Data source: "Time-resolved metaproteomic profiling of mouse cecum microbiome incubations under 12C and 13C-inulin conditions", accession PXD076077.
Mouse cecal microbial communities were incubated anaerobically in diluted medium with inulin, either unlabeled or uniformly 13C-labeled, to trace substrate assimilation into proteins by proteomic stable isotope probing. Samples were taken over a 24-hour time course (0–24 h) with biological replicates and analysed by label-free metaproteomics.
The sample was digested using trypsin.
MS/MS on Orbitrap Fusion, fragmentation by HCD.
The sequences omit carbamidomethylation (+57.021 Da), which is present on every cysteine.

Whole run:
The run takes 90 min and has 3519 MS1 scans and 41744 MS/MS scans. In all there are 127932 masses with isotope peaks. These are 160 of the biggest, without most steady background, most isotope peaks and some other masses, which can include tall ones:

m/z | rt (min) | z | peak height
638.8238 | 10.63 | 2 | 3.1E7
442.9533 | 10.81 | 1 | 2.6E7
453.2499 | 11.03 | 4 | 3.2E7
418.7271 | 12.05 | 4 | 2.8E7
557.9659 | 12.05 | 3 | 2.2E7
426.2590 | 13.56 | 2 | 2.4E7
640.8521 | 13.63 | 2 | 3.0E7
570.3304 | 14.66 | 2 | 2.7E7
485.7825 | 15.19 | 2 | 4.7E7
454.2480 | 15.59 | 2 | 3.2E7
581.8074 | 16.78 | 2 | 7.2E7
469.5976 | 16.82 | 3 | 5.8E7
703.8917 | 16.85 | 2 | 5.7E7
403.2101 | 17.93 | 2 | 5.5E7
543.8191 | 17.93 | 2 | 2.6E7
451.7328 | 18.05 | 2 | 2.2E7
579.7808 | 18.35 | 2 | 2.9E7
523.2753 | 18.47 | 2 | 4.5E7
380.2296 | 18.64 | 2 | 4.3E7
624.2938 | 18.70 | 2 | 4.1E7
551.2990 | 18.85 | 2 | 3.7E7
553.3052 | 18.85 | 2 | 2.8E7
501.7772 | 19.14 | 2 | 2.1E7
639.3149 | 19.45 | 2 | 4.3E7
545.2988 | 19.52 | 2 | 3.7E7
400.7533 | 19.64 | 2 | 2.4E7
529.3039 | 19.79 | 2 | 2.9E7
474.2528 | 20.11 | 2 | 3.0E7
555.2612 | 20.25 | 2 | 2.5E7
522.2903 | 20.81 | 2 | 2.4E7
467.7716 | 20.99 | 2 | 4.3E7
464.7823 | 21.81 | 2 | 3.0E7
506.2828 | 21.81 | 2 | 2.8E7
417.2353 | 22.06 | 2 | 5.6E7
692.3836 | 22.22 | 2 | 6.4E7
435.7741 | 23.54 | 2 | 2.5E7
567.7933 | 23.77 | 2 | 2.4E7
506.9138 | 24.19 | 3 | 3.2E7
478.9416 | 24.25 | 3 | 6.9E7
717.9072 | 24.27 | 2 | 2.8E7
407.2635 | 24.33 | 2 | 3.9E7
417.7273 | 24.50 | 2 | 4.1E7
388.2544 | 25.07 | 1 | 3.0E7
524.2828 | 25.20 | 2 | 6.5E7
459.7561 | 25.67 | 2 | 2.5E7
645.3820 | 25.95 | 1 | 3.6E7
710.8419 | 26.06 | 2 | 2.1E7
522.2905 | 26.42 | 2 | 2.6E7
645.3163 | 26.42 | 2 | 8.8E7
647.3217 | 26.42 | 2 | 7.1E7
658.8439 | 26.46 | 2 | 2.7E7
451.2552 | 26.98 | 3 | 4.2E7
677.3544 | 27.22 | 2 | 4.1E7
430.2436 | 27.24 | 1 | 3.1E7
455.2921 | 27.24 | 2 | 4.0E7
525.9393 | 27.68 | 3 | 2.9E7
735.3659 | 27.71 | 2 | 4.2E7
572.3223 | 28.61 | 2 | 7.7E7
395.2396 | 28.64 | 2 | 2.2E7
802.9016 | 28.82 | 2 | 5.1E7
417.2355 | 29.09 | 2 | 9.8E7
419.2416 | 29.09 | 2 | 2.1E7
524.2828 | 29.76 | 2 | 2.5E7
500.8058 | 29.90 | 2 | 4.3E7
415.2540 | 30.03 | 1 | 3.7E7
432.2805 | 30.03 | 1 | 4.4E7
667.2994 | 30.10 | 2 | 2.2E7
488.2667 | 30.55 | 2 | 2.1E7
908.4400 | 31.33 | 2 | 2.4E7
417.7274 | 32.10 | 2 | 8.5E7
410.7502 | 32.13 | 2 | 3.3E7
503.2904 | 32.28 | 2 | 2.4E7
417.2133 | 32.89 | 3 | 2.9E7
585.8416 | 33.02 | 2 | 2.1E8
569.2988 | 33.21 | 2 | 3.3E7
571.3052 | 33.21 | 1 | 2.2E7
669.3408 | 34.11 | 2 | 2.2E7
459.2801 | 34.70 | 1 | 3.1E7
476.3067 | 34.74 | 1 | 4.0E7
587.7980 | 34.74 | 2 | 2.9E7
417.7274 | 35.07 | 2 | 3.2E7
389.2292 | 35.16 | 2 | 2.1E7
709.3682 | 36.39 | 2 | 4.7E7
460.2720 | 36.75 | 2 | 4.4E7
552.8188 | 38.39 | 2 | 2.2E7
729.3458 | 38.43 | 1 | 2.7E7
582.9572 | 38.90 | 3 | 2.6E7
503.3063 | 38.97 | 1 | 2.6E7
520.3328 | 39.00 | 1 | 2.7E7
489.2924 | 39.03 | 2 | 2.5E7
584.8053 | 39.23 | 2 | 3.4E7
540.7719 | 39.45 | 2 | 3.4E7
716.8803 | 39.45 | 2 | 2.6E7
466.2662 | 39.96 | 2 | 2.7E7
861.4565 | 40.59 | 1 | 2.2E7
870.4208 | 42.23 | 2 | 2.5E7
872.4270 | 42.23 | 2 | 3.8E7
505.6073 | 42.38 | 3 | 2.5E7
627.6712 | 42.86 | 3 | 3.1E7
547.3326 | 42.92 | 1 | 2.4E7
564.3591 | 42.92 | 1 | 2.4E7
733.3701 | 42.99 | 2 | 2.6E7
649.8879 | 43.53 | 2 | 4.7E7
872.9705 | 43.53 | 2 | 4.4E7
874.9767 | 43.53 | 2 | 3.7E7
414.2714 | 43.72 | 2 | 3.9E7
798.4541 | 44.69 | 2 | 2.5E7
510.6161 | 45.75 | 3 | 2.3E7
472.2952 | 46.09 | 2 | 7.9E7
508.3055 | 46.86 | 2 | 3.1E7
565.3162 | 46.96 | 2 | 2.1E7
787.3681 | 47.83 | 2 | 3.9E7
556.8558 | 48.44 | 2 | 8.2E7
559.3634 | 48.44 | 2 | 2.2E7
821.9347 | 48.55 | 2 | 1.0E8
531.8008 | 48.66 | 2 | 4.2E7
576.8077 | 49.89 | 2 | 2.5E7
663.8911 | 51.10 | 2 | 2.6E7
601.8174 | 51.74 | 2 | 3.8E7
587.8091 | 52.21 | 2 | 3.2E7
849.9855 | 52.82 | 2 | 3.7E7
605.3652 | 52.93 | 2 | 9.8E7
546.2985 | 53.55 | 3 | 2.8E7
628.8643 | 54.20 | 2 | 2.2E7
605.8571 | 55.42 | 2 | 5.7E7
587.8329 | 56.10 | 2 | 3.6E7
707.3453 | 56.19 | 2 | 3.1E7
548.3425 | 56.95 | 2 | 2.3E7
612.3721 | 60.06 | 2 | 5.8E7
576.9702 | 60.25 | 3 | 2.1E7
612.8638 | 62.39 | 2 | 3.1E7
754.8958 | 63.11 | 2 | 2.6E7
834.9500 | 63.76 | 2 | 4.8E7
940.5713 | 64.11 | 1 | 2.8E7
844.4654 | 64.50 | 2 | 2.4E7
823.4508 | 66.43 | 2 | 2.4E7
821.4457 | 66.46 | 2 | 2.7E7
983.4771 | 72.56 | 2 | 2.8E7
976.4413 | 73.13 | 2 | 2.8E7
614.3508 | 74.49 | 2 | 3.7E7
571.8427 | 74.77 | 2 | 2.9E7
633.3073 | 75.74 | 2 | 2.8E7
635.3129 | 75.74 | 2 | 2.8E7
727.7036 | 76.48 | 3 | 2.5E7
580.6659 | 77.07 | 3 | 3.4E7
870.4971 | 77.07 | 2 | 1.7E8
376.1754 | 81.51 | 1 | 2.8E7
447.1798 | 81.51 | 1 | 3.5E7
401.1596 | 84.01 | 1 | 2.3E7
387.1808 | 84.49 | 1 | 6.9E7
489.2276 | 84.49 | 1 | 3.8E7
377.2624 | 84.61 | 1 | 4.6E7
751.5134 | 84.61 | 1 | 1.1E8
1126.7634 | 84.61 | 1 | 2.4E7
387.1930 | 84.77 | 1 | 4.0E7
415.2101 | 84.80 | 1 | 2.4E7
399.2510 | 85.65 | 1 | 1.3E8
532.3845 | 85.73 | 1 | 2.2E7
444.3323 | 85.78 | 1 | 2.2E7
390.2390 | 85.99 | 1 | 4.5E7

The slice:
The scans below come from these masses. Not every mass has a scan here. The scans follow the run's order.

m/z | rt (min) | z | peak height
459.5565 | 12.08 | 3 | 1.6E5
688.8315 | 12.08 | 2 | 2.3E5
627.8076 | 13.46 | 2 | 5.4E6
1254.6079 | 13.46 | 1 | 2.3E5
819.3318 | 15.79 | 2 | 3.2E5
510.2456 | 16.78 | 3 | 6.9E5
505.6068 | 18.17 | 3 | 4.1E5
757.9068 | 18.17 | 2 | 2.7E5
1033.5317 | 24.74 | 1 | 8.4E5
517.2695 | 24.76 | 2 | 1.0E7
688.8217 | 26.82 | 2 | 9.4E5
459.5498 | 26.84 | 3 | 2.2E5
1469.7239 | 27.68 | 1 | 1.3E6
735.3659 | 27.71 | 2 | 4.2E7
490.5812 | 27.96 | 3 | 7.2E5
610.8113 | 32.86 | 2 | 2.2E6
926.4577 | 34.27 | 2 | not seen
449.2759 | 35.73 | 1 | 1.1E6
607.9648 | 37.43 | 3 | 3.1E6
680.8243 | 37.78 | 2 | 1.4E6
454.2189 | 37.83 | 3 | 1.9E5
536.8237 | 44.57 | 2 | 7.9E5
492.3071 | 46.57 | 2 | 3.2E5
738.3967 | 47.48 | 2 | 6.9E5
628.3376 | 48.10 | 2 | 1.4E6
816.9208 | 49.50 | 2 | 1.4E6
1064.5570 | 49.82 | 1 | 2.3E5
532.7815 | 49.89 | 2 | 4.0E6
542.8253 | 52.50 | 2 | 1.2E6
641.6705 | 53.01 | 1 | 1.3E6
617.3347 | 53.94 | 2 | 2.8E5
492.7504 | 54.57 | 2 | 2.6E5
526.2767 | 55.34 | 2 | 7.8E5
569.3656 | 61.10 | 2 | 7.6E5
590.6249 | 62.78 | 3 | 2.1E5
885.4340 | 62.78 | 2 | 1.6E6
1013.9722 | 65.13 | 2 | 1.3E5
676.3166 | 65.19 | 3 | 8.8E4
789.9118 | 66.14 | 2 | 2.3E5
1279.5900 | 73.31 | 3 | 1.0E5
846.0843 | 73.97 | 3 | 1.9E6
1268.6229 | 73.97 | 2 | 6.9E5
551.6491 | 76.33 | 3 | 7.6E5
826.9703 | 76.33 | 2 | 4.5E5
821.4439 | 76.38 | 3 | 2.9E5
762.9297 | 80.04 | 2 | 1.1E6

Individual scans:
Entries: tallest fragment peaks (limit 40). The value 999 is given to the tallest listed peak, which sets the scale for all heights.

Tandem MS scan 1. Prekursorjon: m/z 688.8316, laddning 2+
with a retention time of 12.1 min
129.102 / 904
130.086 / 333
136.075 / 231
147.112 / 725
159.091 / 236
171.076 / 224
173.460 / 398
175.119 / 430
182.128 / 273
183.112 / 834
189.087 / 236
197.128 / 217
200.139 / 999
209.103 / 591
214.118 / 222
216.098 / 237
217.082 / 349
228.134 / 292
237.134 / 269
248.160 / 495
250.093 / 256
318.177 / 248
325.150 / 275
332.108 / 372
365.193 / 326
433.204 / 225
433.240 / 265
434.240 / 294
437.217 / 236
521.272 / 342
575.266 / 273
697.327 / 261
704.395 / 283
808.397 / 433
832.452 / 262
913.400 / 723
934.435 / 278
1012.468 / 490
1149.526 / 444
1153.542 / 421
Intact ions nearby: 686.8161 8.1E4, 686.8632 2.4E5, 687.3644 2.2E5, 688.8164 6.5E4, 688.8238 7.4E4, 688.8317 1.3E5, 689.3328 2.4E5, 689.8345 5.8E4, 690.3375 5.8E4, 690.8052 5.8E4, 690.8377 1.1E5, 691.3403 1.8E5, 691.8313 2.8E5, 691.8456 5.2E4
Possible identities:
1) QVNTNNNASWTK	0.99
Peak identities: 129.102 [y1-H2O], 130.086 [y1-NH3], 147.112 [y1], 159.091 [immonium W], 200.139 [a2], 228.134 [b2], 248.160 [y2], 325.150 [b3-NH3], 434.240 [y3], 521.272 [y4], 575.266 [y10++], 934.435 [y8], 1149.526 [y10]

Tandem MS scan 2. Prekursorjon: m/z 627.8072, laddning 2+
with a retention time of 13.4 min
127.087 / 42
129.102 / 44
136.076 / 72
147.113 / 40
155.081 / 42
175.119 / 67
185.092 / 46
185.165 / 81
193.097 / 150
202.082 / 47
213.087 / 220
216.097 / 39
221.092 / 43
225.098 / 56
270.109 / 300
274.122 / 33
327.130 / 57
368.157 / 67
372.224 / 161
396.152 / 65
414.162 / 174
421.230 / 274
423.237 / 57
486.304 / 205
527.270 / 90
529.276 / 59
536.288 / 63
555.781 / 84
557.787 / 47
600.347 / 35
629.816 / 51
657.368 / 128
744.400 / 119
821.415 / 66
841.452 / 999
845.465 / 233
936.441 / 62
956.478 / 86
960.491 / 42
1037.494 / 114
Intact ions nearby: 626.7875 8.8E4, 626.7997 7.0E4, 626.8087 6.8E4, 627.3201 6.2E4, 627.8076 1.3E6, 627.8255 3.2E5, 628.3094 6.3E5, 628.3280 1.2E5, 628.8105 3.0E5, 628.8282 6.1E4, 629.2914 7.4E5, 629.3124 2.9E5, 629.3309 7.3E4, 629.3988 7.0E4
Possible identities:
1) SGGPDPSGNPTLR	0.99
Peak identities: 127.087 [GP-CO internal], 155.081 [GP internal], 175.119 [y1], 185.092 [PS internal], 202.082 [b3], 213.087 [PD internal], 270.109 [GPD internal], 327.130 [GGPD internal], 372.224 [y3-NH3], 396.152 [b5-H2O], 414.162 [b5], 421.230 [y8++], 486.304 [y4], 527.270 [y10++], 555.781 [y11++], 600.347 [y5], 657.368 [y6], 744.400 [y7], 841.452 [y8], 956.478 [y9]

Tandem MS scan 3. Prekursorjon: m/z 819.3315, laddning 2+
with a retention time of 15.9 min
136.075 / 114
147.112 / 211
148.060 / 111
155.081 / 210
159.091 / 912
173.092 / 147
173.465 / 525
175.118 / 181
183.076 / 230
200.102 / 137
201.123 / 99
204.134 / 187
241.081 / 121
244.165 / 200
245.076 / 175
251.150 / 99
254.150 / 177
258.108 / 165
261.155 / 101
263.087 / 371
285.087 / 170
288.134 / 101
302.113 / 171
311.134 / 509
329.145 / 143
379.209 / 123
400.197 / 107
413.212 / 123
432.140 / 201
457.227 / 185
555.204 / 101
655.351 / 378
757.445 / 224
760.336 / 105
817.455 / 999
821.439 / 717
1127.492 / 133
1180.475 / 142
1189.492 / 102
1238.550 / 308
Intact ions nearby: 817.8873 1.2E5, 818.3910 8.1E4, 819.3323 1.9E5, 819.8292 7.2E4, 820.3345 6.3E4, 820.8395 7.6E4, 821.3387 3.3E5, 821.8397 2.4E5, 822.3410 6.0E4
Possible identities:
1) EAQEDADKNSTWDE	0.90
Peak identities: 148.060 [y1], 159.091 [immonium W], 173.092 [a2], 183.076 [b2-H2O], 245.076 [y2-H2O], 263.087 [y2], 311.134 [b3-H2O], 329.145 [b3], 555.204 [b5-H2O], 1180.475 [y10], 1189.492 [b11]

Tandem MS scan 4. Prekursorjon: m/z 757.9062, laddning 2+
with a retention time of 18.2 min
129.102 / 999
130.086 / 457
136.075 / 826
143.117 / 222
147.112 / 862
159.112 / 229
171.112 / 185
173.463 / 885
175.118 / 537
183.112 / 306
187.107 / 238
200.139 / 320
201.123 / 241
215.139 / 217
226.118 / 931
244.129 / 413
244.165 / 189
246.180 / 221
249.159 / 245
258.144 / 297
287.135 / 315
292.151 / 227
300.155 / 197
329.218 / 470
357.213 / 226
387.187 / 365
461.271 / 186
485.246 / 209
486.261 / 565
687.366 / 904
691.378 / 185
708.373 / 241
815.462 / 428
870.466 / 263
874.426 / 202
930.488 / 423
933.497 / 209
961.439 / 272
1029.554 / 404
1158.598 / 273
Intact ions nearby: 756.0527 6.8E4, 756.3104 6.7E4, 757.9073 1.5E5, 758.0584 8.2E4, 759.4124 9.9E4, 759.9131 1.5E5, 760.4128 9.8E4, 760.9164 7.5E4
Possible identities:
1) VSGLEVDKPENTVK	0.99
Peak identities: 129.102 [y1-H2O], 130.086 [y1-NH3], 143.117 [GL-CO internal], 147.112 [y1], 159.112 [a2], 171.112 [GL internal], 183.112 [TV-H2O internal], 187.107 [b2], 201.123 [TV internal], 226.118 [b3-H2O], 244.129 [b3], 246.180 [y2], 258.144 [SGL internal], 300.155 [GLE internal], 329.218 [y3-H2O], 357.213 [b4], 387.187 [SGLE internal], 461.271 [y4], 687.366 [y6], 708.373 [y13++], 815.462 [y7], 930.488 [y8], 1029.554 [y9], 1158.598 [y10]

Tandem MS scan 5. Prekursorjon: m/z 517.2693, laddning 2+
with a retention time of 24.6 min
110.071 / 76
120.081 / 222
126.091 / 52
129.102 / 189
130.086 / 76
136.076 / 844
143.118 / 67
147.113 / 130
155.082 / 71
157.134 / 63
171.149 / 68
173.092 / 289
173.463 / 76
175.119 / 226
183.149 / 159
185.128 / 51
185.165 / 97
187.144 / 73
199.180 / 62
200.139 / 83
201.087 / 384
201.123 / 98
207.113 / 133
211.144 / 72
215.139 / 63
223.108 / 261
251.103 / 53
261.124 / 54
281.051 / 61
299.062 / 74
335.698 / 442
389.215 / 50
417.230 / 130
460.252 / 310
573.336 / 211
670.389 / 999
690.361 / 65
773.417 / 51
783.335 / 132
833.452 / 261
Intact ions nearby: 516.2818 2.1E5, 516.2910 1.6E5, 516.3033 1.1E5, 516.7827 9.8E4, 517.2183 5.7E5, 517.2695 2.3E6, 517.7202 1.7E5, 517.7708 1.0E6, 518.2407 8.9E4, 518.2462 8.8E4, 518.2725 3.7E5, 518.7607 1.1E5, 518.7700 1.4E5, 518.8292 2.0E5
Possible identities:
1) AEYPLAVDR	0.99
Peak identities: 136.076 [immonium Y], 157.134 [LA-CO internal], 173.092 [a2], 175.119 [y1], 183.149 [PL-CO internal], 185.128 [LA internal], 201.087 [b2], 211.144 [PL internal], 261.124 [YP internal], 335.698 [y6++], 389.215 [y3], 417.230 [y7++], 460.252 [y4], 573.336 [y5], 670.389 [y6], 833.452 [y7]

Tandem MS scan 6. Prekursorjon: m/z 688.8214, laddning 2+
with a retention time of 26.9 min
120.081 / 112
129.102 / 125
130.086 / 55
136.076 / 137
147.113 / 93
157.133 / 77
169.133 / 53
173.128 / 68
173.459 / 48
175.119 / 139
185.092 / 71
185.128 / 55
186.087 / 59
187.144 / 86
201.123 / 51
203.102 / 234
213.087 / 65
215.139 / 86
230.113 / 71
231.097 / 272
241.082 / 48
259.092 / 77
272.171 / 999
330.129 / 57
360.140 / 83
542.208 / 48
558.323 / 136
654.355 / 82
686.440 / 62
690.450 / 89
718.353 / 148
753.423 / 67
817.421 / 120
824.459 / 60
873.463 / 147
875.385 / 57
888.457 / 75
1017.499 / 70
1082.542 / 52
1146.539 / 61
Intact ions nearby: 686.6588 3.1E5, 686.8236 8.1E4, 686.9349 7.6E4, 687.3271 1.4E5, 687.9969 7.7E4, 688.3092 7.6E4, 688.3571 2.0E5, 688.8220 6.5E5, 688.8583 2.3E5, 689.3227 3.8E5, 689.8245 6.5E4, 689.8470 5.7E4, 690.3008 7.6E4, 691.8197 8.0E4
Possible identities:
1) TEEEAVAM(+15.99)IDPR	0.99
Peak identities: 175.119 [y1], 203.102 [a2], 213.087 [b2-H2O], 231.097 [b2], 241.082 [EE-H2O internal], 259.092 [EE internal], 272.171 [y2], 330.129 [EEA internal], 360.140 [b3], 542.208 [b5-H2O], 654.355 [y6-CH4SO], 718.353 [y6], 753.423 [y7-CH4SO], 817.421 [y7], 824.459 [y8-CH4SO], 888.457 [y8], 1017.499 [y9], 1082.542 [y10-CH4SO], 1146.539 [y10]

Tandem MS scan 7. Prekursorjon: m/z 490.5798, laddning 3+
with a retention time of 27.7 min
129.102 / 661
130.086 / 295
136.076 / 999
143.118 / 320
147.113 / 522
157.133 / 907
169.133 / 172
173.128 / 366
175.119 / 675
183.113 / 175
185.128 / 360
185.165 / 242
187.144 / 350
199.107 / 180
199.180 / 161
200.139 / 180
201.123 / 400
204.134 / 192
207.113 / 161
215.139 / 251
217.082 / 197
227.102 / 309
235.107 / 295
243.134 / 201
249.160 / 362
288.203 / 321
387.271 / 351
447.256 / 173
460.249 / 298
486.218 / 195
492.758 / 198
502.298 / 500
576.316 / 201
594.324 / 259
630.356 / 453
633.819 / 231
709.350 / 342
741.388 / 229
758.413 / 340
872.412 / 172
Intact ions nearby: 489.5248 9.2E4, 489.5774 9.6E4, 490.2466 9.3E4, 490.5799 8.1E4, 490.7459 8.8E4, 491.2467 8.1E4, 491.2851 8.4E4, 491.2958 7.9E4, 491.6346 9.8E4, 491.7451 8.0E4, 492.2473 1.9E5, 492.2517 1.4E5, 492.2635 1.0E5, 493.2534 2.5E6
Possible identities:
1) ALEGDPEQQDVIR	0.99
Peak identities: 157.133 [a2], 175.119 [y1], 185.128 [b2], 288.203 [y2], 387.271 [y3], 486.218 [b5], 492.758 [y8++], 502.298 [y4], 630.356 [y5], 741.388 [y6-NH3], 758.413 [y6]

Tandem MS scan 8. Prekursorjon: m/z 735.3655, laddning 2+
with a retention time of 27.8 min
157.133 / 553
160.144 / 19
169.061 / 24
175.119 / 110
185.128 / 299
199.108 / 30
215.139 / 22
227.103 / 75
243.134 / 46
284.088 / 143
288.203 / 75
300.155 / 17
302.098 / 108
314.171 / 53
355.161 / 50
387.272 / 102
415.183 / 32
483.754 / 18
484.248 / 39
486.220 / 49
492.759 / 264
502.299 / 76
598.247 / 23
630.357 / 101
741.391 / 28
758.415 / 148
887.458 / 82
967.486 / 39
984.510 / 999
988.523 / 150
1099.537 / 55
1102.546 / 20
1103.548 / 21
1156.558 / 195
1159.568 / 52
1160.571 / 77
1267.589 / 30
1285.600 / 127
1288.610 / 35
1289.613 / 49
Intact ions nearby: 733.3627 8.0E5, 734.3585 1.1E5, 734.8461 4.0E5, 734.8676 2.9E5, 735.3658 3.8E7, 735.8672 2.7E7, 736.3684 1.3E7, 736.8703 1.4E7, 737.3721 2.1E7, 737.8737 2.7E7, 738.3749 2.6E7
The same neutral mass as scan 7, at another charge and at about the same time. Shared peaks include scan 7's b5, y1, y2, y3, y4, y5, y6 and y8++.
Possible identities:
1) ALEGDPEQQDVIR	0.99
Peak identities: 157.133 [a2], 175.119 [y1], 185.128 [b2], 199.108 [PE-CO internal], 215.139 [LE-CO internal], 227.103 [PE internal], 243.134 [LE internal], 284.088 [EGD-H2O internal], 288.203 [y2], 300.155 [LEG internal], 302.098 [EGD internal], 314.171 [b3], 355.161 [PEQ internal], 387.272 [y3], 415.183 [LEGD internal], 483.754 [y8-H2O++], 484.248 [y8-NH3++], 486.220 [b5], 492.759 [y8++], 502.299 [y4], 598.247 [PEQQD internal], 630.357 [y5], 741.391 [y6-NH3], 758.415 [y6], 887.458 [y7], 967.486 [y8-NH3], 984.510 [y8], 1099.537 [y9], 1156.558 [y10], 1267.589 [y11-H2O], 1285.600 [y11]

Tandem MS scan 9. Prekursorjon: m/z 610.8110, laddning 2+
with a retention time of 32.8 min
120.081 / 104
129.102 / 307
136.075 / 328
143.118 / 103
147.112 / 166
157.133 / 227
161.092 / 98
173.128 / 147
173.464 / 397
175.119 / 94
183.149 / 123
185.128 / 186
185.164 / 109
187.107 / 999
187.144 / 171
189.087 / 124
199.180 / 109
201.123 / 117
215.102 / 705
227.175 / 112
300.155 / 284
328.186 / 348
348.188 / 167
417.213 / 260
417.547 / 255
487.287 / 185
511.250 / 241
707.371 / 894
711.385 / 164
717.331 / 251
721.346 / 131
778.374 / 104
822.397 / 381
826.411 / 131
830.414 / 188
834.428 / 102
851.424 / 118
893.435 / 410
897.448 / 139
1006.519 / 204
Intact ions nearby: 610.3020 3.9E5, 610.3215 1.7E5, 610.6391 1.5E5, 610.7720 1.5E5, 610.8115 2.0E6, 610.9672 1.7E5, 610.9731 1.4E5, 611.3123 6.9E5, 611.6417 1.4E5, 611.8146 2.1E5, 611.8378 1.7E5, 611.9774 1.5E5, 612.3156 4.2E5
Possible identities:
1) DVLADPVYNSK	0.99
Peak identities: 129.102 [y1-H2O], 136.075 [immonium Y], 147.112 [y1], 157.133 [LA-CO internal], 185.128 [LA internal], 187.107 [a2], 215.102 [b2], 300.155 [LAD internal], 328.186 [b3], 348.188 [y3], 511.250 [y4], 707.371 [y6], 822.397 [y7], 893.435 [y8], 1006.519 [y9]

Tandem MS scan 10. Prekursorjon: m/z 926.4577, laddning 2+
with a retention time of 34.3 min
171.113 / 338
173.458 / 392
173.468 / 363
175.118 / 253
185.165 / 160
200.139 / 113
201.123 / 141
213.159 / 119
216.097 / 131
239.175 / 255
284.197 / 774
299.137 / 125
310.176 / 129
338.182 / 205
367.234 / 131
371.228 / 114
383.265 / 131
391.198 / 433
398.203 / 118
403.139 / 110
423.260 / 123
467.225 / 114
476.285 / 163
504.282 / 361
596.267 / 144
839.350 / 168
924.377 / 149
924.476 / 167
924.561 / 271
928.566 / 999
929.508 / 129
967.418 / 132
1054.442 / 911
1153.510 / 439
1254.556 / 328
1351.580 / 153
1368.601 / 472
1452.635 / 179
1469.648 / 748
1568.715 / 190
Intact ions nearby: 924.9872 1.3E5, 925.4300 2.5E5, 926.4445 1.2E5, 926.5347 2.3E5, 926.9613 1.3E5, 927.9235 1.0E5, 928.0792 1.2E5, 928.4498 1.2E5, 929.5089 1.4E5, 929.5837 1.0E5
Possible identities:
1) VAIVTNTVSQNEEEYR	0.99
Peak identities: 171.113 [b2], 175.118 [y1], 185.165 [IV-CO internal], 201.123 [VT internal], 213.159 [IV internal], 216.097 [TN internal], 284.197 [b3], 338.182 [y2], 383.265 [b4], 467.225 [y3], 596.267 [y4], 839.350 [y6], 967.418 [y7], 1054.442 [y8], 1153.510 [y9], 1254.556 [y10], 1351.580 [y11-NH3], 1368.601 [y11], 1469.648 [y12], 1568.715 [y13]

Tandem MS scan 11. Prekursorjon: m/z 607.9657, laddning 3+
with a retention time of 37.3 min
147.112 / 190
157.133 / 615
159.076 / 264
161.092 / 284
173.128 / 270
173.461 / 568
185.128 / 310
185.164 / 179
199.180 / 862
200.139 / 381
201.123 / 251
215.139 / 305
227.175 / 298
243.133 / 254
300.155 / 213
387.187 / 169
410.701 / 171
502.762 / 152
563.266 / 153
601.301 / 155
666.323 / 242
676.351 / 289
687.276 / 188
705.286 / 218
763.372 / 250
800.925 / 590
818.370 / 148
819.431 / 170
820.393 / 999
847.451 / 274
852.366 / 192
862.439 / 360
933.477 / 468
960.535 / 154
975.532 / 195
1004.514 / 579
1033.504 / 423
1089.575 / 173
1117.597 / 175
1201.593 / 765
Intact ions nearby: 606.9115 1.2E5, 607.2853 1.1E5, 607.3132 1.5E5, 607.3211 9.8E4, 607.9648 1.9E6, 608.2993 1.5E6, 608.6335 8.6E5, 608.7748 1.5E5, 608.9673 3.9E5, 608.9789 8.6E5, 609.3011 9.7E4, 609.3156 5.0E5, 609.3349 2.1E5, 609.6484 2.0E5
Possible identities:
1) TGCDSLAIAIGTSH(+15.99)GAFK	0.35
Peak identities: 147.112 [y1], 159.076 [b2], 387.187 [DSLA internal], 410.701 [y8++], 502.762 [y10++], 687.276 [b7-H2O], 705.286 [b7], 763.372 [y7], 818.370 [b8], 820.393 [y8], 933.477 [y9], 1004.514 [y10], 1117.597 [y11]

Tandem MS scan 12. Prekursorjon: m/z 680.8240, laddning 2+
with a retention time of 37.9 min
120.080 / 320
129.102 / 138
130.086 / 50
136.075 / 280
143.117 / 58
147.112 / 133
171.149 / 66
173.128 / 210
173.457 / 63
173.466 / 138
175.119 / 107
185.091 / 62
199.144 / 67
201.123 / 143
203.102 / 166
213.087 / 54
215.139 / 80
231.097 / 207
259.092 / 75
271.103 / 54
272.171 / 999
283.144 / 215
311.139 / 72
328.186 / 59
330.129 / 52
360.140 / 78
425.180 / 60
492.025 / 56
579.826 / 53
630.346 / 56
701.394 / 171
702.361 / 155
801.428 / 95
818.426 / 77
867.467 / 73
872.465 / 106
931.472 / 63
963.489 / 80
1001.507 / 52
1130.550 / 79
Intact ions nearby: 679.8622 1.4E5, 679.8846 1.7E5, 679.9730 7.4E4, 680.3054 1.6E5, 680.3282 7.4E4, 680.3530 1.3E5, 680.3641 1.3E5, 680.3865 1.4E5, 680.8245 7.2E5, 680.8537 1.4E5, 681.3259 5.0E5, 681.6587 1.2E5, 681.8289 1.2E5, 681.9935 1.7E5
Relative to scan 6, this peptide measures about 15.99 Da lighter. Recurring here: scan 6's b2, b3, y1 and y2. Shifted by that mass: scan 6's y6 to 702.361, y7 to 801.428, y8 to 872.465, y9 to 1001.507, y10 to 1130.550.
Possible identities:
1) TEEEAVAMIDPR	0.99
Peak identities: 175.119 [y1], 203.102 [a2], 213.087 [b2-H2O], 231.097 [b2], 259.092 [EE internal], 272.171 [y2], 330.129 [EEA internal], 360.140 [b3], 702.361 [y6], 801.428 [y7], 872.465 [y8], 1001.507 [y9], 1130.550 [y10]

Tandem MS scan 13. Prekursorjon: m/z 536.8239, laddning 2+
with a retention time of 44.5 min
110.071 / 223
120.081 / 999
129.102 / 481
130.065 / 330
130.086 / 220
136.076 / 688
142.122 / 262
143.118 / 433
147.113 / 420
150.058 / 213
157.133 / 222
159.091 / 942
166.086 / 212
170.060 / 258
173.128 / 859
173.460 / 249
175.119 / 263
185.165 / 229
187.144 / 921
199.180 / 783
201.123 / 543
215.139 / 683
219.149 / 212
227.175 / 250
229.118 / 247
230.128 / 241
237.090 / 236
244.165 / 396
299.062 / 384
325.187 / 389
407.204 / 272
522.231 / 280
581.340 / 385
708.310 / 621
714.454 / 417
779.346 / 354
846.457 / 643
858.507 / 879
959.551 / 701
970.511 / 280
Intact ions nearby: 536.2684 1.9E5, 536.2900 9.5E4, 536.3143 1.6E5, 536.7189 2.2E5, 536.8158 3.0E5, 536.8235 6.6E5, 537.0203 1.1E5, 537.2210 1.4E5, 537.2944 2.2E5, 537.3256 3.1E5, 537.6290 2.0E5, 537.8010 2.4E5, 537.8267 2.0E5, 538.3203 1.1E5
Possible identities:
1) ITGSPLFLPK	0.90
Peak identities: 120.081 [immonium F], 129.102 [y1-H2O], 130.086 [y1-NH3], 147.113 [y1], 187.144 [a2], 215.139 [b2], 244.165 [y2], 714.454 [y6], 858.507 [y8], 959.551 [y9]

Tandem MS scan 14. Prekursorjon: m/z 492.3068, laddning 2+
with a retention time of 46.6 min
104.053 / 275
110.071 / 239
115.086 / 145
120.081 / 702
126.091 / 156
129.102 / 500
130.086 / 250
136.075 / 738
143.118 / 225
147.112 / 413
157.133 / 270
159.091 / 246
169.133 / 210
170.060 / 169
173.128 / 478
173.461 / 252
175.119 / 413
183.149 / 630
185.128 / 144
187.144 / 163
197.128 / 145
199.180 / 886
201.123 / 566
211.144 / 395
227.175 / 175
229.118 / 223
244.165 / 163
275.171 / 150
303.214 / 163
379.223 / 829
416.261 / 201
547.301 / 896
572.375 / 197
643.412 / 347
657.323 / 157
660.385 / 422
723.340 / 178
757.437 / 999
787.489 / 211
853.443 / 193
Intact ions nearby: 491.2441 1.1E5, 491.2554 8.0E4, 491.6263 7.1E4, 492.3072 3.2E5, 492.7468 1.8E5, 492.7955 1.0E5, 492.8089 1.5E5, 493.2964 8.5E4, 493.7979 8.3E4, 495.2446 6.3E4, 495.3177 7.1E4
Possible identities:
1) LIPLMIQR	0.90
Peak identities: 104.053 [immonium M], 175.119 [y1], 199.180 [a2], 227.175 [b2], 379.223 [y6++], 416.261 [y3], 547.301 [y4], 660.385 [y5], 757.437 [y6]

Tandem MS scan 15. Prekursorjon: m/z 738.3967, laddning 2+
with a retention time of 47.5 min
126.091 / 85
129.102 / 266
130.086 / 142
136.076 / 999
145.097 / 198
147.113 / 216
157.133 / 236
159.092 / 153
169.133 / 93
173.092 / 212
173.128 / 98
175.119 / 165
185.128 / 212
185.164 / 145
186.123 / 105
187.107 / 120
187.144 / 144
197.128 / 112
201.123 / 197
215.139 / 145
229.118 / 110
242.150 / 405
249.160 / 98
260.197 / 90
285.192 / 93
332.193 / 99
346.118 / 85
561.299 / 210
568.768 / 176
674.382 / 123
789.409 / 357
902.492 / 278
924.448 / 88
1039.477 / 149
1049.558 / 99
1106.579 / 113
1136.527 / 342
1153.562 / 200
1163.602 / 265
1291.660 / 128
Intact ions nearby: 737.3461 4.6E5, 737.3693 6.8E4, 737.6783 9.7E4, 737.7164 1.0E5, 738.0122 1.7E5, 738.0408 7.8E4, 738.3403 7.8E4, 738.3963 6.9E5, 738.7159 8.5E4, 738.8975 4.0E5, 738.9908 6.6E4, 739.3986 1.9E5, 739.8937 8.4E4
Possible identities:
1) LAGAGGFIDITQNAK	0.99
Peak identities: 129.102 [y1-H2O], 130.086 [y1-NH3], 147.113 [y1], 157.133 [a2], 185.128 [b2], 187.144 [IT-CO internal], 197.128 [IT-H2O internal], 201.123 [y2-NH3], 215.139 [IT internal], 229.118 [ID internal], 242.150 [b3], 332.193 [y3], 561.299 [y5], 674.382 [y6], 789.409 [y7], 902.492 [y8], 1049.558 [y9], 1106.579 [y10], 1163.602 [y11], 1291.660 [y13]

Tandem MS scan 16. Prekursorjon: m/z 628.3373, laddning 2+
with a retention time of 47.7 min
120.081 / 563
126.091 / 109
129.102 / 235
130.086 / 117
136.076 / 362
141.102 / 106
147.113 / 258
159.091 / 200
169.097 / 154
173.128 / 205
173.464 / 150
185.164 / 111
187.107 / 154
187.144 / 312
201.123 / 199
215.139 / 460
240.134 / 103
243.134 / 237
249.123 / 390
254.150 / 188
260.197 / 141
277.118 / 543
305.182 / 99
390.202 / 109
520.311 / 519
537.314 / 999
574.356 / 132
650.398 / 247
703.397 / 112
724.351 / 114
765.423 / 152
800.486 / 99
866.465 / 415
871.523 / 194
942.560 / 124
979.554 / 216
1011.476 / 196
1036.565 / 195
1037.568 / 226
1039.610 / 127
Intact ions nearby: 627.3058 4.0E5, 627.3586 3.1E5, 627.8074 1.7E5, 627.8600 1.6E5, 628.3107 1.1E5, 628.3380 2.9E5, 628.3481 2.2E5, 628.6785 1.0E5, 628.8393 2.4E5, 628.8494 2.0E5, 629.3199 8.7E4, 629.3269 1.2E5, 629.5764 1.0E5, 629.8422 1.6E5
Possible identities:
1) FELTDIPPAPR	0.99
Peak identities: 120.081 [immonium F], 249.123 [a2], 277.118 [b2], 390.202 [b3], 537.314 [y5], 650.398 [y6], 765.423 [y7], 866.465 [y8], 979.554 [y9]

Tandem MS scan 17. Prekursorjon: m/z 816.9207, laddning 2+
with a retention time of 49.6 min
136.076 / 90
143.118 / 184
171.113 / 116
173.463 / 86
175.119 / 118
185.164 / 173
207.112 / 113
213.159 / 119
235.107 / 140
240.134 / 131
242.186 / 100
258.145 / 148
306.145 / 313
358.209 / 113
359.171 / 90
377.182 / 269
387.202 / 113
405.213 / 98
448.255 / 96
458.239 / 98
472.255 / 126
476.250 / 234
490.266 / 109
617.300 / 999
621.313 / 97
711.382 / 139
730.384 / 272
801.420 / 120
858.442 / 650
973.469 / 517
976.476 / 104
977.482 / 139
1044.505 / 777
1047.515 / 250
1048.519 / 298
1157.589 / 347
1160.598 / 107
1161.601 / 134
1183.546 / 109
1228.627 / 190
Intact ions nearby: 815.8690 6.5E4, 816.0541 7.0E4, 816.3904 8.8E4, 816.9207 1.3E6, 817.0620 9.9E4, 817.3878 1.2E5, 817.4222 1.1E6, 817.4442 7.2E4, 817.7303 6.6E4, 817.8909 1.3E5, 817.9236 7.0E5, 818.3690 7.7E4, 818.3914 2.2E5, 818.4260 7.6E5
Possible identities:
1) AVSFAIADGALPSNSGR	0.99
Peak identities: 143.118 [a2], 171.113 [b2], 175.119 [y1], 207.112 [SF-CO internal], 235.107 [SF internal], 240.134 [b3-H2O], 258.145 [b3], 306.145 [SFA internal], 387.202 [b4-H2O], 405.213 [b4], 448.255 [a5], 458.239 [b5-H2O], 476.250 [b5], 617.300 [y6], 730.384 [y7], 801.420 [y8], 858.442 [y9], 973.469 [y10], 1044.505 [y11], 1157.589 [y12], 1228.627 [y13]

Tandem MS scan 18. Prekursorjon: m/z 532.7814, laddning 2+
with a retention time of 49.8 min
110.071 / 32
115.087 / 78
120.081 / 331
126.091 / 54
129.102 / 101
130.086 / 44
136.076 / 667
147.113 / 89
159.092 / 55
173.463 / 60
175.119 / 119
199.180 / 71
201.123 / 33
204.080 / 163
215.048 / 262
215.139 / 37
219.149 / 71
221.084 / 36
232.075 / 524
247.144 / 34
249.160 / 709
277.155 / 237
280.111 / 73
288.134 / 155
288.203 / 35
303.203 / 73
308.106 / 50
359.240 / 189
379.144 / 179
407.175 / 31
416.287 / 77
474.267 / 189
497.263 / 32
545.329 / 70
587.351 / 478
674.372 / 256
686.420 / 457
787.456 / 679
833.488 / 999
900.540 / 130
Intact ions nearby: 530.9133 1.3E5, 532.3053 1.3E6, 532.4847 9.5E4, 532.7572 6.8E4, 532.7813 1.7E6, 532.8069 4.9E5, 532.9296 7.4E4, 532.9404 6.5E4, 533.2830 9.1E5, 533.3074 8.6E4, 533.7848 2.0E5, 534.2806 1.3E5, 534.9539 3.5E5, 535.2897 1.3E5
Possible identities:
1) ACFVLDAIR	0.99
Peak identities: 120.081 [immonium F], 175.119 [y1], 204.080 [a2], 219.149 [FV-CO internal], 232.075 [b2], 247.144 [FV internal], 280.111 [CF-CO internal], 288.203 [y2], 308.106 [CF internal], 359.240 [y3], 379.144 [b3], 407.175 [CFV internal], 474.267 [y4], 497.263 [y8++], 587.351 [y5], 686.420 [y6], 833.488 [y7]

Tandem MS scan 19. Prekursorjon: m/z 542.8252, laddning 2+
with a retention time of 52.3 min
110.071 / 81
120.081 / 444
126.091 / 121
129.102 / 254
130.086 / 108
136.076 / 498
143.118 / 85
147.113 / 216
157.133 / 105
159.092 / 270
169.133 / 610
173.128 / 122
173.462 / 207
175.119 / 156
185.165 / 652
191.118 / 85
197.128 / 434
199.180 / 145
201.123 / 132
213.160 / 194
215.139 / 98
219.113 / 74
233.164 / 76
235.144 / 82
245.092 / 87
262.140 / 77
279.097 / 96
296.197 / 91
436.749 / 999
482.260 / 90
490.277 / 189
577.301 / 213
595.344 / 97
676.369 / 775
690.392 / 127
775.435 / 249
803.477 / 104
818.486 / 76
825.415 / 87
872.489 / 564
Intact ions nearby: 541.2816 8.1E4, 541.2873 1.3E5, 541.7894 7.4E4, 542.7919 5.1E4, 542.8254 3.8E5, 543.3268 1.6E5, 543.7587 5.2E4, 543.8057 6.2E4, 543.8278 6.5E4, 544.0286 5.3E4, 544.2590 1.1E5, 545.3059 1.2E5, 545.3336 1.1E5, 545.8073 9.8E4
Possible identities:
1) LVPVVGEIMK	0.99
Peak identities: 129.102 [y1-H2O], 130.086 [y1-NH3], 147.113 [y1], 169.133 [VP-CO internal], 185.165 [a2], 197.128 [VP internal], 213.160 [b2], 296.197 [VPV internal], 436.749 [y8++], 482.260 [PVVGE internal], 577.301 [y5], 595.344 [PVVGEI internal], 676.369 [y6], 775.435 [y7], 872.489 [y8]

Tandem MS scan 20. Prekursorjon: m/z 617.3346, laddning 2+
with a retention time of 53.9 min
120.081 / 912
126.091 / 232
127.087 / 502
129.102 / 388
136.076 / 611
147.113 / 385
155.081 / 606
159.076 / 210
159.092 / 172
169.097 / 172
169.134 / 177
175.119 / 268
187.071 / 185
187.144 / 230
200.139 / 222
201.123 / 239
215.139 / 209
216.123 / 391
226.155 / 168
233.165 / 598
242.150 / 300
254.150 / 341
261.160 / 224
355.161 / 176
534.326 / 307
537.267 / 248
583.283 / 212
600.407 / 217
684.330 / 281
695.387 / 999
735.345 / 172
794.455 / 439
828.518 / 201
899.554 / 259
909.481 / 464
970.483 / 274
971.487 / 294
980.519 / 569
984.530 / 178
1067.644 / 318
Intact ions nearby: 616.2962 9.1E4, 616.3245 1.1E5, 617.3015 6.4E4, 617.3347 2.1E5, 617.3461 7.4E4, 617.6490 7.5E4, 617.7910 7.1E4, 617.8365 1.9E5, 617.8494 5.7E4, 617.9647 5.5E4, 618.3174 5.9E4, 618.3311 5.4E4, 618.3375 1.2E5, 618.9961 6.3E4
Possible identities:
1) GPVADVPIYFR	0.99
Peak identities: 120.081 [immonium F], 127.087 [a2], 136.076 [immonium Y], 155.081 [b2], 159.076 [AD-CO internal], 175.119 [y1], 187.071 [AD internal], 226.155 [a3], 254.150 [b3], 695.387 [y5], 794.455 [y6], 909.481 [y7], 980.519 [y8]

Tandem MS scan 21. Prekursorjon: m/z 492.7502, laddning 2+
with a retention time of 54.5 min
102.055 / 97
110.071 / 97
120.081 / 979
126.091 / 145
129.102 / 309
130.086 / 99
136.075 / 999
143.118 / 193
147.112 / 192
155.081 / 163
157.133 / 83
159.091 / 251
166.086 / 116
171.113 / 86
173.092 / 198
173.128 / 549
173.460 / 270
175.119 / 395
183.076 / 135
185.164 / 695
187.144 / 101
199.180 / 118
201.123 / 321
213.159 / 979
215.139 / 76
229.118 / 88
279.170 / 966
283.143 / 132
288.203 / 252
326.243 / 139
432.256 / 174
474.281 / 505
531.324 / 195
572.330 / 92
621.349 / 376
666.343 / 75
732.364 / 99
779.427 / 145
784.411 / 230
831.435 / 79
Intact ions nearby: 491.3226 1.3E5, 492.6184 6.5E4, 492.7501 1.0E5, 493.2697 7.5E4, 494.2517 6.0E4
Possible identities:
1) EAYFWLR	0.90
Peak identities: 102.055 [a1], 120.081 [immonium F], 136.075 [immonium Y], 159.091 [immonium W], 173.092 [a2], 175.119 [y1], 183.076 [b2-H2O], 288.203 [y2], 474.281 [y3], 621.349 [y4], 784.411 [y5]

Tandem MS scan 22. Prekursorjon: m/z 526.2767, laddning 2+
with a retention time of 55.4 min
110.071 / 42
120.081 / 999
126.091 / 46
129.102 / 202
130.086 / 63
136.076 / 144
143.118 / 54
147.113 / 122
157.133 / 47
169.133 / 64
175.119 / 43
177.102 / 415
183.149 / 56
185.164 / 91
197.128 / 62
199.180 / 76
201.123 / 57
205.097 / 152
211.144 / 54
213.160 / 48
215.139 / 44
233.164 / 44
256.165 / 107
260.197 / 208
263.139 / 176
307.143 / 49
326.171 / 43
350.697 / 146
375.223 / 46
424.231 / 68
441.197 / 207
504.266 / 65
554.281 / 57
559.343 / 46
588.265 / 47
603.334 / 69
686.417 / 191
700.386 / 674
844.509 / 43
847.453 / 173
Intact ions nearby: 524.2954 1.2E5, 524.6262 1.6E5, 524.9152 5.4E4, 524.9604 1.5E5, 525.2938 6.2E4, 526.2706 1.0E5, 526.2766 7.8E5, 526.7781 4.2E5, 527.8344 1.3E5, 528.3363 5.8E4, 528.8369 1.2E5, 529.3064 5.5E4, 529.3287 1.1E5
Possible identities:
1) GFFPVEDLK	0.99
Peak identities: 120.081 [immonium F], 129.102 [y1-H2O], 130.086 [y1-NH3], 147.113 [y1], 169.133 [PV-CO internal], 177.102 [a2], 197.128 [PV internal], 205.097 [b2], 260.197 [y2], 326.171 [PVE internal], 350.697 [y6++], 375.223 [y3], 424.231 [y7++], 441.197 [PVED internal], 504.266 [y4], 554.281 [PVEDL internal], 603.334 [y5], 700.386 [y6], 847.453 [y7]

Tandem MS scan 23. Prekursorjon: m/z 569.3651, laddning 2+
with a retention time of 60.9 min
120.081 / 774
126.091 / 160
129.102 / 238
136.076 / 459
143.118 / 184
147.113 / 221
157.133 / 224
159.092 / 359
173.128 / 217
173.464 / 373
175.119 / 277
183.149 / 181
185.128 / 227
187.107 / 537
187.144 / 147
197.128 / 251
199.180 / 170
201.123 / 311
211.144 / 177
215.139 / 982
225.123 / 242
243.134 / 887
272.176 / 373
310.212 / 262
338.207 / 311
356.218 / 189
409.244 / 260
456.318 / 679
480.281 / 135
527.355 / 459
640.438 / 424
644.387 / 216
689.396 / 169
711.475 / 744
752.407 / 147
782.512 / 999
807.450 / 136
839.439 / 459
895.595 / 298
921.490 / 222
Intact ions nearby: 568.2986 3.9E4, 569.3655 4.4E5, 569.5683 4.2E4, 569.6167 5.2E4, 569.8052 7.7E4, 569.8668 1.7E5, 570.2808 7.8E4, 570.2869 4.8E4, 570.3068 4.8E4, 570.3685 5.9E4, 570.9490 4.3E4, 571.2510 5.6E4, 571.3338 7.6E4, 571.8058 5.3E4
Possible identities:
1) ELIAAIAPLVK	0.99
Peak identities: 129.102 [y1-H2O], 147.113 [y1], 157.133 [IA-CO internal], 183.149 [PL-CO internal], 185.128 [IA internal], 211.144 [PL internal], 215.139 [a2], 225.123 [b2-H2O], 243.134 [b2], 310.212 [PLV internal], 338.207 [b3-H2O], 356.218 [b3], 409.244 [b4-H2O], 456.318 [y4], 480.281 [b5-H2O], 527.355 [y5], 640.438 [y6], 711.475 [y7], 782.512 [y8], 895.595 [y9]

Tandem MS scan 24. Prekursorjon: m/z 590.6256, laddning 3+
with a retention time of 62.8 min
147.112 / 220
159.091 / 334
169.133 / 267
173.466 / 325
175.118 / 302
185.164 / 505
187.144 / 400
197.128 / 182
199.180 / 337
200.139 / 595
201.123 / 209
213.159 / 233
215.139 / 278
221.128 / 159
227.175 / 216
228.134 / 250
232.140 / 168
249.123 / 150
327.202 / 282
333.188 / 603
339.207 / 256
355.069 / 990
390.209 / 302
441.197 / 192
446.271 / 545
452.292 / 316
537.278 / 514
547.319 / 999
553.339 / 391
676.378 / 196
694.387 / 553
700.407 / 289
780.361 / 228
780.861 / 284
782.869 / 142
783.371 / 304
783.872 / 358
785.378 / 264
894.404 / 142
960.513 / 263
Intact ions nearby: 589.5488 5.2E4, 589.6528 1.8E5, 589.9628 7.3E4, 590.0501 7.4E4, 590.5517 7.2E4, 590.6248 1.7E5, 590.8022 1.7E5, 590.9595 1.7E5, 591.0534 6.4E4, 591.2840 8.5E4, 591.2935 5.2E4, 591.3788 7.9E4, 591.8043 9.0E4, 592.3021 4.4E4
Possible identities:
1) VINIYSWNNEFSQR	0.99
Peak identities: 159.091 [immonium W], 175.118 [y1], 185.164 [a2], 213.159 [b2], 327.202 [b3], 390.209 [y3], 537.278 [y4], 780.361 [y6], 894.404 [y7]

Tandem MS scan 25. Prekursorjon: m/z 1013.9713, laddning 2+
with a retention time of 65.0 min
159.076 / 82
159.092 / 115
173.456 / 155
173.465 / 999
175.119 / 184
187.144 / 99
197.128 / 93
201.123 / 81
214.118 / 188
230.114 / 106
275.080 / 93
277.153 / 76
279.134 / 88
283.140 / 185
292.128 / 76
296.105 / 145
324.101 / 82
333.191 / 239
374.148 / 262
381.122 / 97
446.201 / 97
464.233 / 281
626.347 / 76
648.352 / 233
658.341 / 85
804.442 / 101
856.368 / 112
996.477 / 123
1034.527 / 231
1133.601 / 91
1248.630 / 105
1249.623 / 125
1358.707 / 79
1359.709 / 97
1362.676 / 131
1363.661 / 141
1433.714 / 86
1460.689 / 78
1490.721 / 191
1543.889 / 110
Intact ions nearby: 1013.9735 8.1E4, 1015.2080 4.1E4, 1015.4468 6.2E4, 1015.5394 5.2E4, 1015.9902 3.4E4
Possible identities:
1) VNCYGANDVTEGVAIMWK	0.99
Peak identities: 159.092 [immonium W], 214.118 [b2], 292.128 [YGA internal], 333.191 [y2], 374.148 [b3], 381.122 [CYG internal], 464.233 [y3], 648.352 [y5], 804.442 [y7], 1034.527 [y9], 1133.601 [y10], 1248.630 [y11], 1249.623 [y11 isotope], 1362.676 [y12], 1433.714 [y13], 1490.721 [y14]

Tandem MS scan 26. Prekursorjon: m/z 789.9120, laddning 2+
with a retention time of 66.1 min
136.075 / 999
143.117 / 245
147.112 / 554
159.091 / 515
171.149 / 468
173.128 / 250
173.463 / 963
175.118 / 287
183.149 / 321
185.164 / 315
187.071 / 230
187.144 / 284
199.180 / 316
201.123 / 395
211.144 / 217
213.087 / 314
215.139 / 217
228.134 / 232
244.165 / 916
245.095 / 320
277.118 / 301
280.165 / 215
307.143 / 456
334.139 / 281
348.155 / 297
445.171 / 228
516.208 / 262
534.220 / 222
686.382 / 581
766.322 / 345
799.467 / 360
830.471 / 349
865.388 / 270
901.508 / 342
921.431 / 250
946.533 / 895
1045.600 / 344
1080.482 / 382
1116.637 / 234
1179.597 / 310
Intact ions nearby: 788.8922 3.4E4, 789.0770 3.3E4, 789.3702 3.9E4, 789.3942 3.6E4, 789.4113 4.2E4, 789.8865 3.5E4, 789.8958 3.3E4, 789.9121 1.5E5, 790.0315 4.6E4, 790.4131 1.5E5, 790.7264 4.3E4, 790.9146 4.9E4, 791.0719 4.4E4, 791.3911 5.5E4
Possible identities:
1) EGFEAVFIGSGAGLPK	0.99
Peak identities: 147.112 [y1], 187.071 [b2], 244.165 [y2], 334.139 [b3], 348.155 [FEA internal], 445.171 [b4-H2O], 516.208 [b5-H2O], 534.220 [b5], 686.382 [y8], 799.467 [y9], 946.533 [y10], 1045.600 [y11], 1116.637 [y12]

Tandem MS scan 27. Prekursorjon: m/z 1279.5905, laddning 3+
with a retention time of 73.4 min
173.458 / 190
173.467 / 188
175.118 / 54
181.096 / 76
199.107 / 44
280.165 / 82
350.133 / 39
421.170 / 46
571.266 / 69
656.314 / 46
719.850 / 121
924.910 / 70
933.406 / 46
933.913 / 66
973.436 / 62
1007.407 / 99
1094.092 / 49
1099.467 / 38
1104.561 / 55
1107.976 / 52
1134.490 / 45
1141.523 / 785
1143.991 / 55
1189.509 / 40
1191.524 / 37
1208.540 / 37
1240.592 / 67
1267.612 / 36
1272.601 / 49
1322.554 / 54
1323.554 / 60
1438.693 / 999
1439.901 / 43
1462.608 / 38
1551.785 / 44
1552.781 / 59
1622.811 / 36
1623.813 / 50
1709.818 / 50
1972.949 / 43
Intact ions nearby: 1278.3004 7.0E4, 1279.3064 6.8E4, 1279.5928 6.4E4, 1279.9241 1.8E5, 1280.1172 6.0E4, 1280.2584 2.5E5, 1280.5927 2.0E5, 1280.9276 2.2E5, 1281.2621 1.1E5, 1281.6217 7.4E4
Possible identities:
1) EYHEGDYISLDGTTGNIYGEALPTVPASTEGGYFGR	0.90
Peak identities: 175.118 [y1], 181.096 [PT-H2O internal], 199.107 [PT internal], 350.133 [YGE internal], 421.170 [YGEA internal], 571.266 [y11++], 656.314 [y6], 719.850 [y14++], 933.406 [b17++], 933.913 [b17++ isotope], 973.436 [y9], 1007.407 [b8], 1099.467 [b20-NH3++], 1107.976 [b20++], 1134.490 [b21-H2O++], 1141.523 [y11], 1189.509 [b10-H2O], 1191.524 [b22-NH3++], 1240.592 [y12], 1322.554 [b11], 1323.554 [b11 isotope], 1438.693 [y14], 1462.608 [b13-H2O], 1551.785 [y15], 1552.781 [y15 isotope], 1622.811 [y16], 1623.813 [y16 isotope]

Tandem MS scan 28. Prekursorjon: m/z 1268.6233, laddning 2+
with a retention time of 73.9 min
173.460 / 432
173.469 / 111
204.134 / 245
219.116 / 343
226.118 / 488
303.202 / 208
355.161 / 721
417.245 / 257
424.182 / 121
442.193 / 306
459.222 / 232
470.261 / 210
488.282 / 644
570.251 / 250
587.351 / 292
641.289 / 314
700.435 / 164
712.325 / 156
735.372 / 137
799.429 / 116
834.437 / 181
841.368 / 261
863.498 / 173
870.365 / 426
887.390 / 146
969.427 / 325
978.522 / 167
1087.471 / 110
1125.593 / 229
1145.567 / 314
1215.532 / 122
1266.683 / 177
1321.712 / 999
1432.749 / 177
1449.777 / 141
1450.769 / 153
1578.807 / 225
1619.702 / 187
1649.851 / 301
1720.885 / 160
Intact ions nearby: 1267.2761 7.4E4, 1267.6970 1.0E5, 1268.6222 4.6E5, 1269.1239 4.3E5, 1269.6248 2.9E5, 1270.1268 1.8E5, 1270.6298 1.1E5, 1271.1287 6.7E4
Possible identities:
1) MVPQESQSAEQPVFDYLVANVGK	0.99
Peak identities: 204.134 [y2], 226.118 [PQ internal], 303.202 [y3], 355.161 [PQE internal], 417.245 [y4], 442.193 [PQES internal], 459.222 [PVFD internal], 488.282 [y5], 570.251 [PQESQ internal], 587.351 [y6], 700.435 [y7], 735.372 [PVFDYL internal], 863.498 [y8], 870.365 [b8-NH3], 887.390 [b8], 978.522 [y9], 1087.471 [b10], 1125.593 [y10], 1215.532 [b11], 1321.712 [y12], 1432.749 [y13-NH3], 1449.777 [y13], 1450.769 [y13 isotope], 1578.807 [y14], 1649.851 [y15]

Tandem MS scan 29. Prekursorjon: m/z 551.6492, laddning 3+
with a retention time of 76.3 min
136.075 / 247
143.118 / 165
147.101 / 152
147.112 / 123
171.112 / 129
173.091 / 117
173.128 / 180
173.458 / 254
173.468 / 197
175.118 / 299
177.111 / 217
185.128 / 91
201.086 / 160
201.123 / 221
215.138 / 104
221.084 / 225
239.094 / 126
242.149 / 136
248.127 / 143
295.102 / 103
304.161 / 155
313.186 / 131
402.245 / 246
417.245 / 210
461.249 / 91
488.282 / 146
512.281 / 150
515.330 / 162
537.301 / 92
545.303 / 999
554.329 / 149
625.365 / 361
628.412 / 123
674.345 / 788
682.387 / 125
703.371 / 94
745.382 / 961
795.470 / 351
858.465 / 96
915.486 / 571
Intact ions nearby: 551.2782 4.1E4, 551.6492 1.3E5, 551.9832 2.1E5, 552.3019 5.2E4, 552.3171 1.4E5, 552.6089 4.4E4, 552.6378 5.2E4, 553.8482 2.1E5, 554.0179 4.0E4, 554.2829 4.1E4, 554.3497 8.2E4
Possible identities:
1) IGIAAQALGLAEGALER	0.99
Peak identities: 143.118 [a2], 171.112 [b2], 173.091 [AE-CO internal], 175.118 [y1], 185.128 [IA internal], 201.086 [AE internal], 242.149 [GIA internal], 304.161 [y2], 313.186 [QAL internal], 417.245 [y3], 488.282 [y4], 537.301 [b6-NH3], 545.303 [y5], 554.329 [b6], 625.365 [b7], 674.345 [y6], 745.382 [y7], 795.470 [b9], 858.465 [y8], 915.486 [y9]

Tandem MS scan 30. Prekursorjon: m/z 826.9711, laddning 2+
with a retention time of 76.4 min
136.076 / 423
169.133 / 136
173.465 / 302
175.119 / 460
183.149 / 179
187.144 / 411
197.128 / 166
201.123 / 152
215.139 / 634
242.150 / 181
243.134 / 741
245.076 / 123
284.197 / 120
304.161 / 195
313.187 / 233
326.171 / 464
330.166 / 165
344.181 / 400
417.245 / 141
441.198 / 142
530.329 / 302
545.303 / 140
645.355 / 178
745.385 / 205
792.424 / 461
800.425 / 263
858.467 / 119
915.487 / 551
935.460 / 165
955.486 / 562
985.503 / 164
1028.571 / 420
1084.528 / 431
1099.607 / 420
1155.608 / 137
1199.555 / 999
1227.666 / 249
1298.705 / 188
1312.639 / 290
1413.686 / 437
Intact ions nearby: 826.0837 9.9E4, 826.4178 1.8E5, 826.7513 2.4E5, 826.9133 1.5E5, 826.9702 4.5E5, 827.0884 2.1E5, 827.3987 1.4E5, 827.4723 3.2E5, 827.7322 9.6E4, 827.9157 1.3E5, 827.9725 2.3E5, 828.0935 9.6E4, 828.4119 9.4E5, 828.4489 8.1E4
The same neutral mass as scan 29, at another charge and at about the same time. The peaks in common include scan 29's y1, y2, y3, y5, y7, y8 and y9.
Possible identities:
1) IGIAAQALGLAEGALER	0.99
Peak identities: 175.119 [y1], 242.150 [GIA internal], 284.197 [b3], 304.161 [y2], 313.187 [QAL internal], 417.245 [y3], 545.303 [y5], 745.385 [y7], 858.467 [y8], 915.487 [y9], 1028.571 [y10], 1099.607 [y11], 1227.666 [y12], 1298.705 [y13]

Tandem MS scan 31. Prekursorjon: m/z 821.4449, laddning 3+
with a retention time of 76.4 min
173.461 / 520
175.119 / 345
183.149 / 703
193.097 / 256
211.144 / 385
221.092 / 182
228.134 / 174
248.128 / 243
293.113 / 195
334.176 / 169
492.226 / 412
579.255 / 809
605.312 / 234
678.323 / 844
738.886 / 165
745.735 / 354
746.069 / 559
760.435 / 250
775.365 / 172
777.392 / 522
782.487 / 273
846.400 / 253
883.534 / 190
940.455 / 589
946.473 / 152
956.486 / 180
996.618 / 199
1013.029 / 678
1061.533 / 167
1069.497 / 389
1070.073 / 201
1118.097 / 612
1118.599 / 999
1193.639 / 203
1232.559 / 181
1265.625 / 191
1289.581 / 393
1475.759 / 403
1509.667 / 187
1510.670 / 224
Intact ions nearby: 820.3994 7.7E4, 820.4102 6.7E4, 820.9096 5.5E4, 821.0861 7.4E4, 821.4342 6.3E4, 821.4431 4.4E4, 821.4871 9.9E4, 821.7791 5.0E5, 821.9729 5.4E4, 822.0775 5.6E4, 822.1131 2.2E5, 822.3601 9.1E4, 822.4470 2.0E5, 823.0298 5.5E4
Possible identities:
1) AGVPILELGHPLGFDEIVLSEEK	0.90
Peak identities: 228.134 [b3], 492.226 [y4], 605.312 [y5], 745.735 [y20+++], 746.069 [y20+++ isotope], 956.486 [y17++], 1013.029 [y18++], 1061.533 [y9], 1118.097 [y20++], 1118.599 [y20++ isotope], 1265.625 [y11], 1475.759 [y13]

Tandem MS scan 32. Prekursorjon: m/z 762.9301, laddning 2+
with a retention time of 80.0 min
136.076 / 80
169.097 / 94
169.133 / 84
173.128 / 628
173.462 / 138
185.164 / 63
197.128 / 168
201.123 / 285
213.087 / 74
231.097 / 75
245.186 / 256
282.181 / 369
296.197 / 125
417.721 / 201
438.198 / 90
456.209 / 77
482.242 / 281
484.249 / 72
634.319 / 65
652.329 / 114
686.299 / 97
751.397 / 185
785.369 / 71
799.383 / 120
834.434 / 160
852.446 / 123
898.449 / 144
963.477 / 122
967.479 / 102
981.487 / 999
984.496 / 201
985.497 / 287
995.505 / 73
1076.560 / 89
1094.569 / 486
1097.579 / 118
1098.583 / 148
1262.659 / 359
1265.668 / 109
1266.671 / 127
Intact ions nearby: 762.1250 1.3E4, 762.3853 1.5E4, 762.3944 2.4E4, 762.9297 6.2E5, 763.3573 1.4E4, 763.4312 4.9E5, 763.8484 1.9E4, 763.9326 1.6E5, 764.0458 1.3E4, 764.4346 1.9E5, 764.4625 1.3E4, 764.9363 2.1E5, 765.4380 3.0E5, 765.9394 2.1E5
Possible identities:
1) VPVPDGSVTELVSIL	0.98
Peak identities: 169.133 [a2], 173.128 [VT-CO internal], 197.128 [b2], 201.123 [VT internal], 213.087 [PD internal], 231.097 [TE internal], 245.186 [y2], 296.197 [b3], 456.209 [PDGSV internal], 634.319 [b7-H2O], 652.329 [b7], 751.397 [b8], 834.434 [b9-H2O], 852.446 [b9], 963.477 [b10-H2O], 981.487 [b10], 1076.560 [b11-H2O], 1094.569 [b11], 1262.659 [b13-H2O]

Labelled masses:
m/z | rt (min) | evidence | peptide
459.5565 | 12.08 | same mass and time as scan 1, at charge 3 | QVNTNNNASWTK
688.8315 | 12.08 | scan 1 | QVNTNNNASWTK
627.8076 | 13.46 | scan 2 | SGGPDPSGNPTLR
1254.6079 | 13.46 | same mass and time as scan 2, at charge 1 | SGGPDPSGNPTLR
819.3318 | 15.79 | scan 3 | EAQEDADKNSTWDE
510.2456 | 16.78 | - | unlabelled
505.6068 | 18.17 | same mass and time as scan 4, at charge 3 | VSGLEVDKPENTVK
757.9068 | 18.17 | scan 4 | VSGLEVDKPENTVK
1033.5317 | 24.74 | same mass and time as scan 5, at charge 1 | AEYPLAVDR
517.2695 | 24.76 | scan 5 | AEYPLAVDR
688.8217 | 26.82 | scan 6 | TEEEAVAM(+15.99)IDPR
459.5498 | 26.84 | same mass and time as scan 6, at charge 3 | TEEEAVAM(+15.99)IDPR
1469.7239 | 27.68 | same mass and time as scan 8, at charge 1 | ALEGDPEQQDVIR
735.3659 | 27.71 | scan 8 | ALEGDPEQQDVIR
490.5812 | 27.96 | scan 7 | ALEGDPEQQDVIR
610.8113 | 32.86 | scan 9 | DVLADPVYNSK
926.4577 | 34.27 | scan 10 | VAIVTNTVSQNEEEYR
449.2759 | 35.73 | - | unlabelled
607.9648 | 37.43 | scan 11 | TGCDSLAIAIGTSH(+15.99)GAFK (only a guess)
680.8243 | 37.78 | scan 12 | TEEEAVAMIDPR
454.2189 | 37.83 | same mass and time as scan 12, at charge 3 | TEEEAVAMIDPR
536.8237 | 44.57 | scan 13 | ITGSPLFLPK
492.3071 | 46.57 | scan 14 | LIPLMIQR
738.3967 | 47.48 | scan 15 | LAGAGGFIDITQNAK
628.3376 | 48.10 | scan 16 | FELTDIPPAPR
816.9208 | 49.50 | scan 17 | AVSFAIADGALPSNSGR
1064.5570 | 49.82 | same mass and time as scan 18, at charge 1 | ACFVLDAIR
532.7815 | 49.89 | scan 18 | ACFVLDAIR
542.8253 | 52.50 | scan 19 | LVPVVGEIMK
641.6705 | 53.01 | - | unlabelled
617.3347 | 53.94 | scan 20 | GPVADVPIYFR
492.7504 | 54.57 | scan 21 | EAYFWLR
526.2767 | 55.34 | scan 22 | GFFPVEDLK
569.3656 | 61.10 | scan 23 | ELIAAIAPLVK
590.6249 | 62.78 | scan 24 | VINIYSWNNEFSQR
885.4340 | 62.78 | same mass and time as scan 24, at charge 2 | VINIYSWNNEFSQR
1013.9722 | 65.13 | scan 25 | VNCYGANDVTEGVAIMWK
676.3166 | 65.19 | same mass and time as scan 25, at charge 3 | VNCYGANDVTEGVAIMWK
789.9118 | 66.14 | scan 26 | EGFEAVFIGSGAGLPK
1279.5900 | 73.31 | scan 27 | EYHEGDYISLDGTTGNIYGEALPTVPASTEGGYFGR
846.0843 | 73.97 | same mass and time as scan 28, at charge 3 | MVPQESQSAEQPVFDYLVANVGK
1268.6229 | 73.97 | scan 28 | MVPQESQSAEQPVFDYLVANVGK
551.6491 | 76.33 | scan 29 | IGIAAQALGLAEGALER
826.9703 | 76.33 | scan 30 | IGIAAQALGLAEGALER
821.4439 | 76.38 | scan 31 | AGVPILELGHPLGFDEIVLSEEK
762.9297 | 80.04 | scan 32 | VPVPDGSVTELVSIL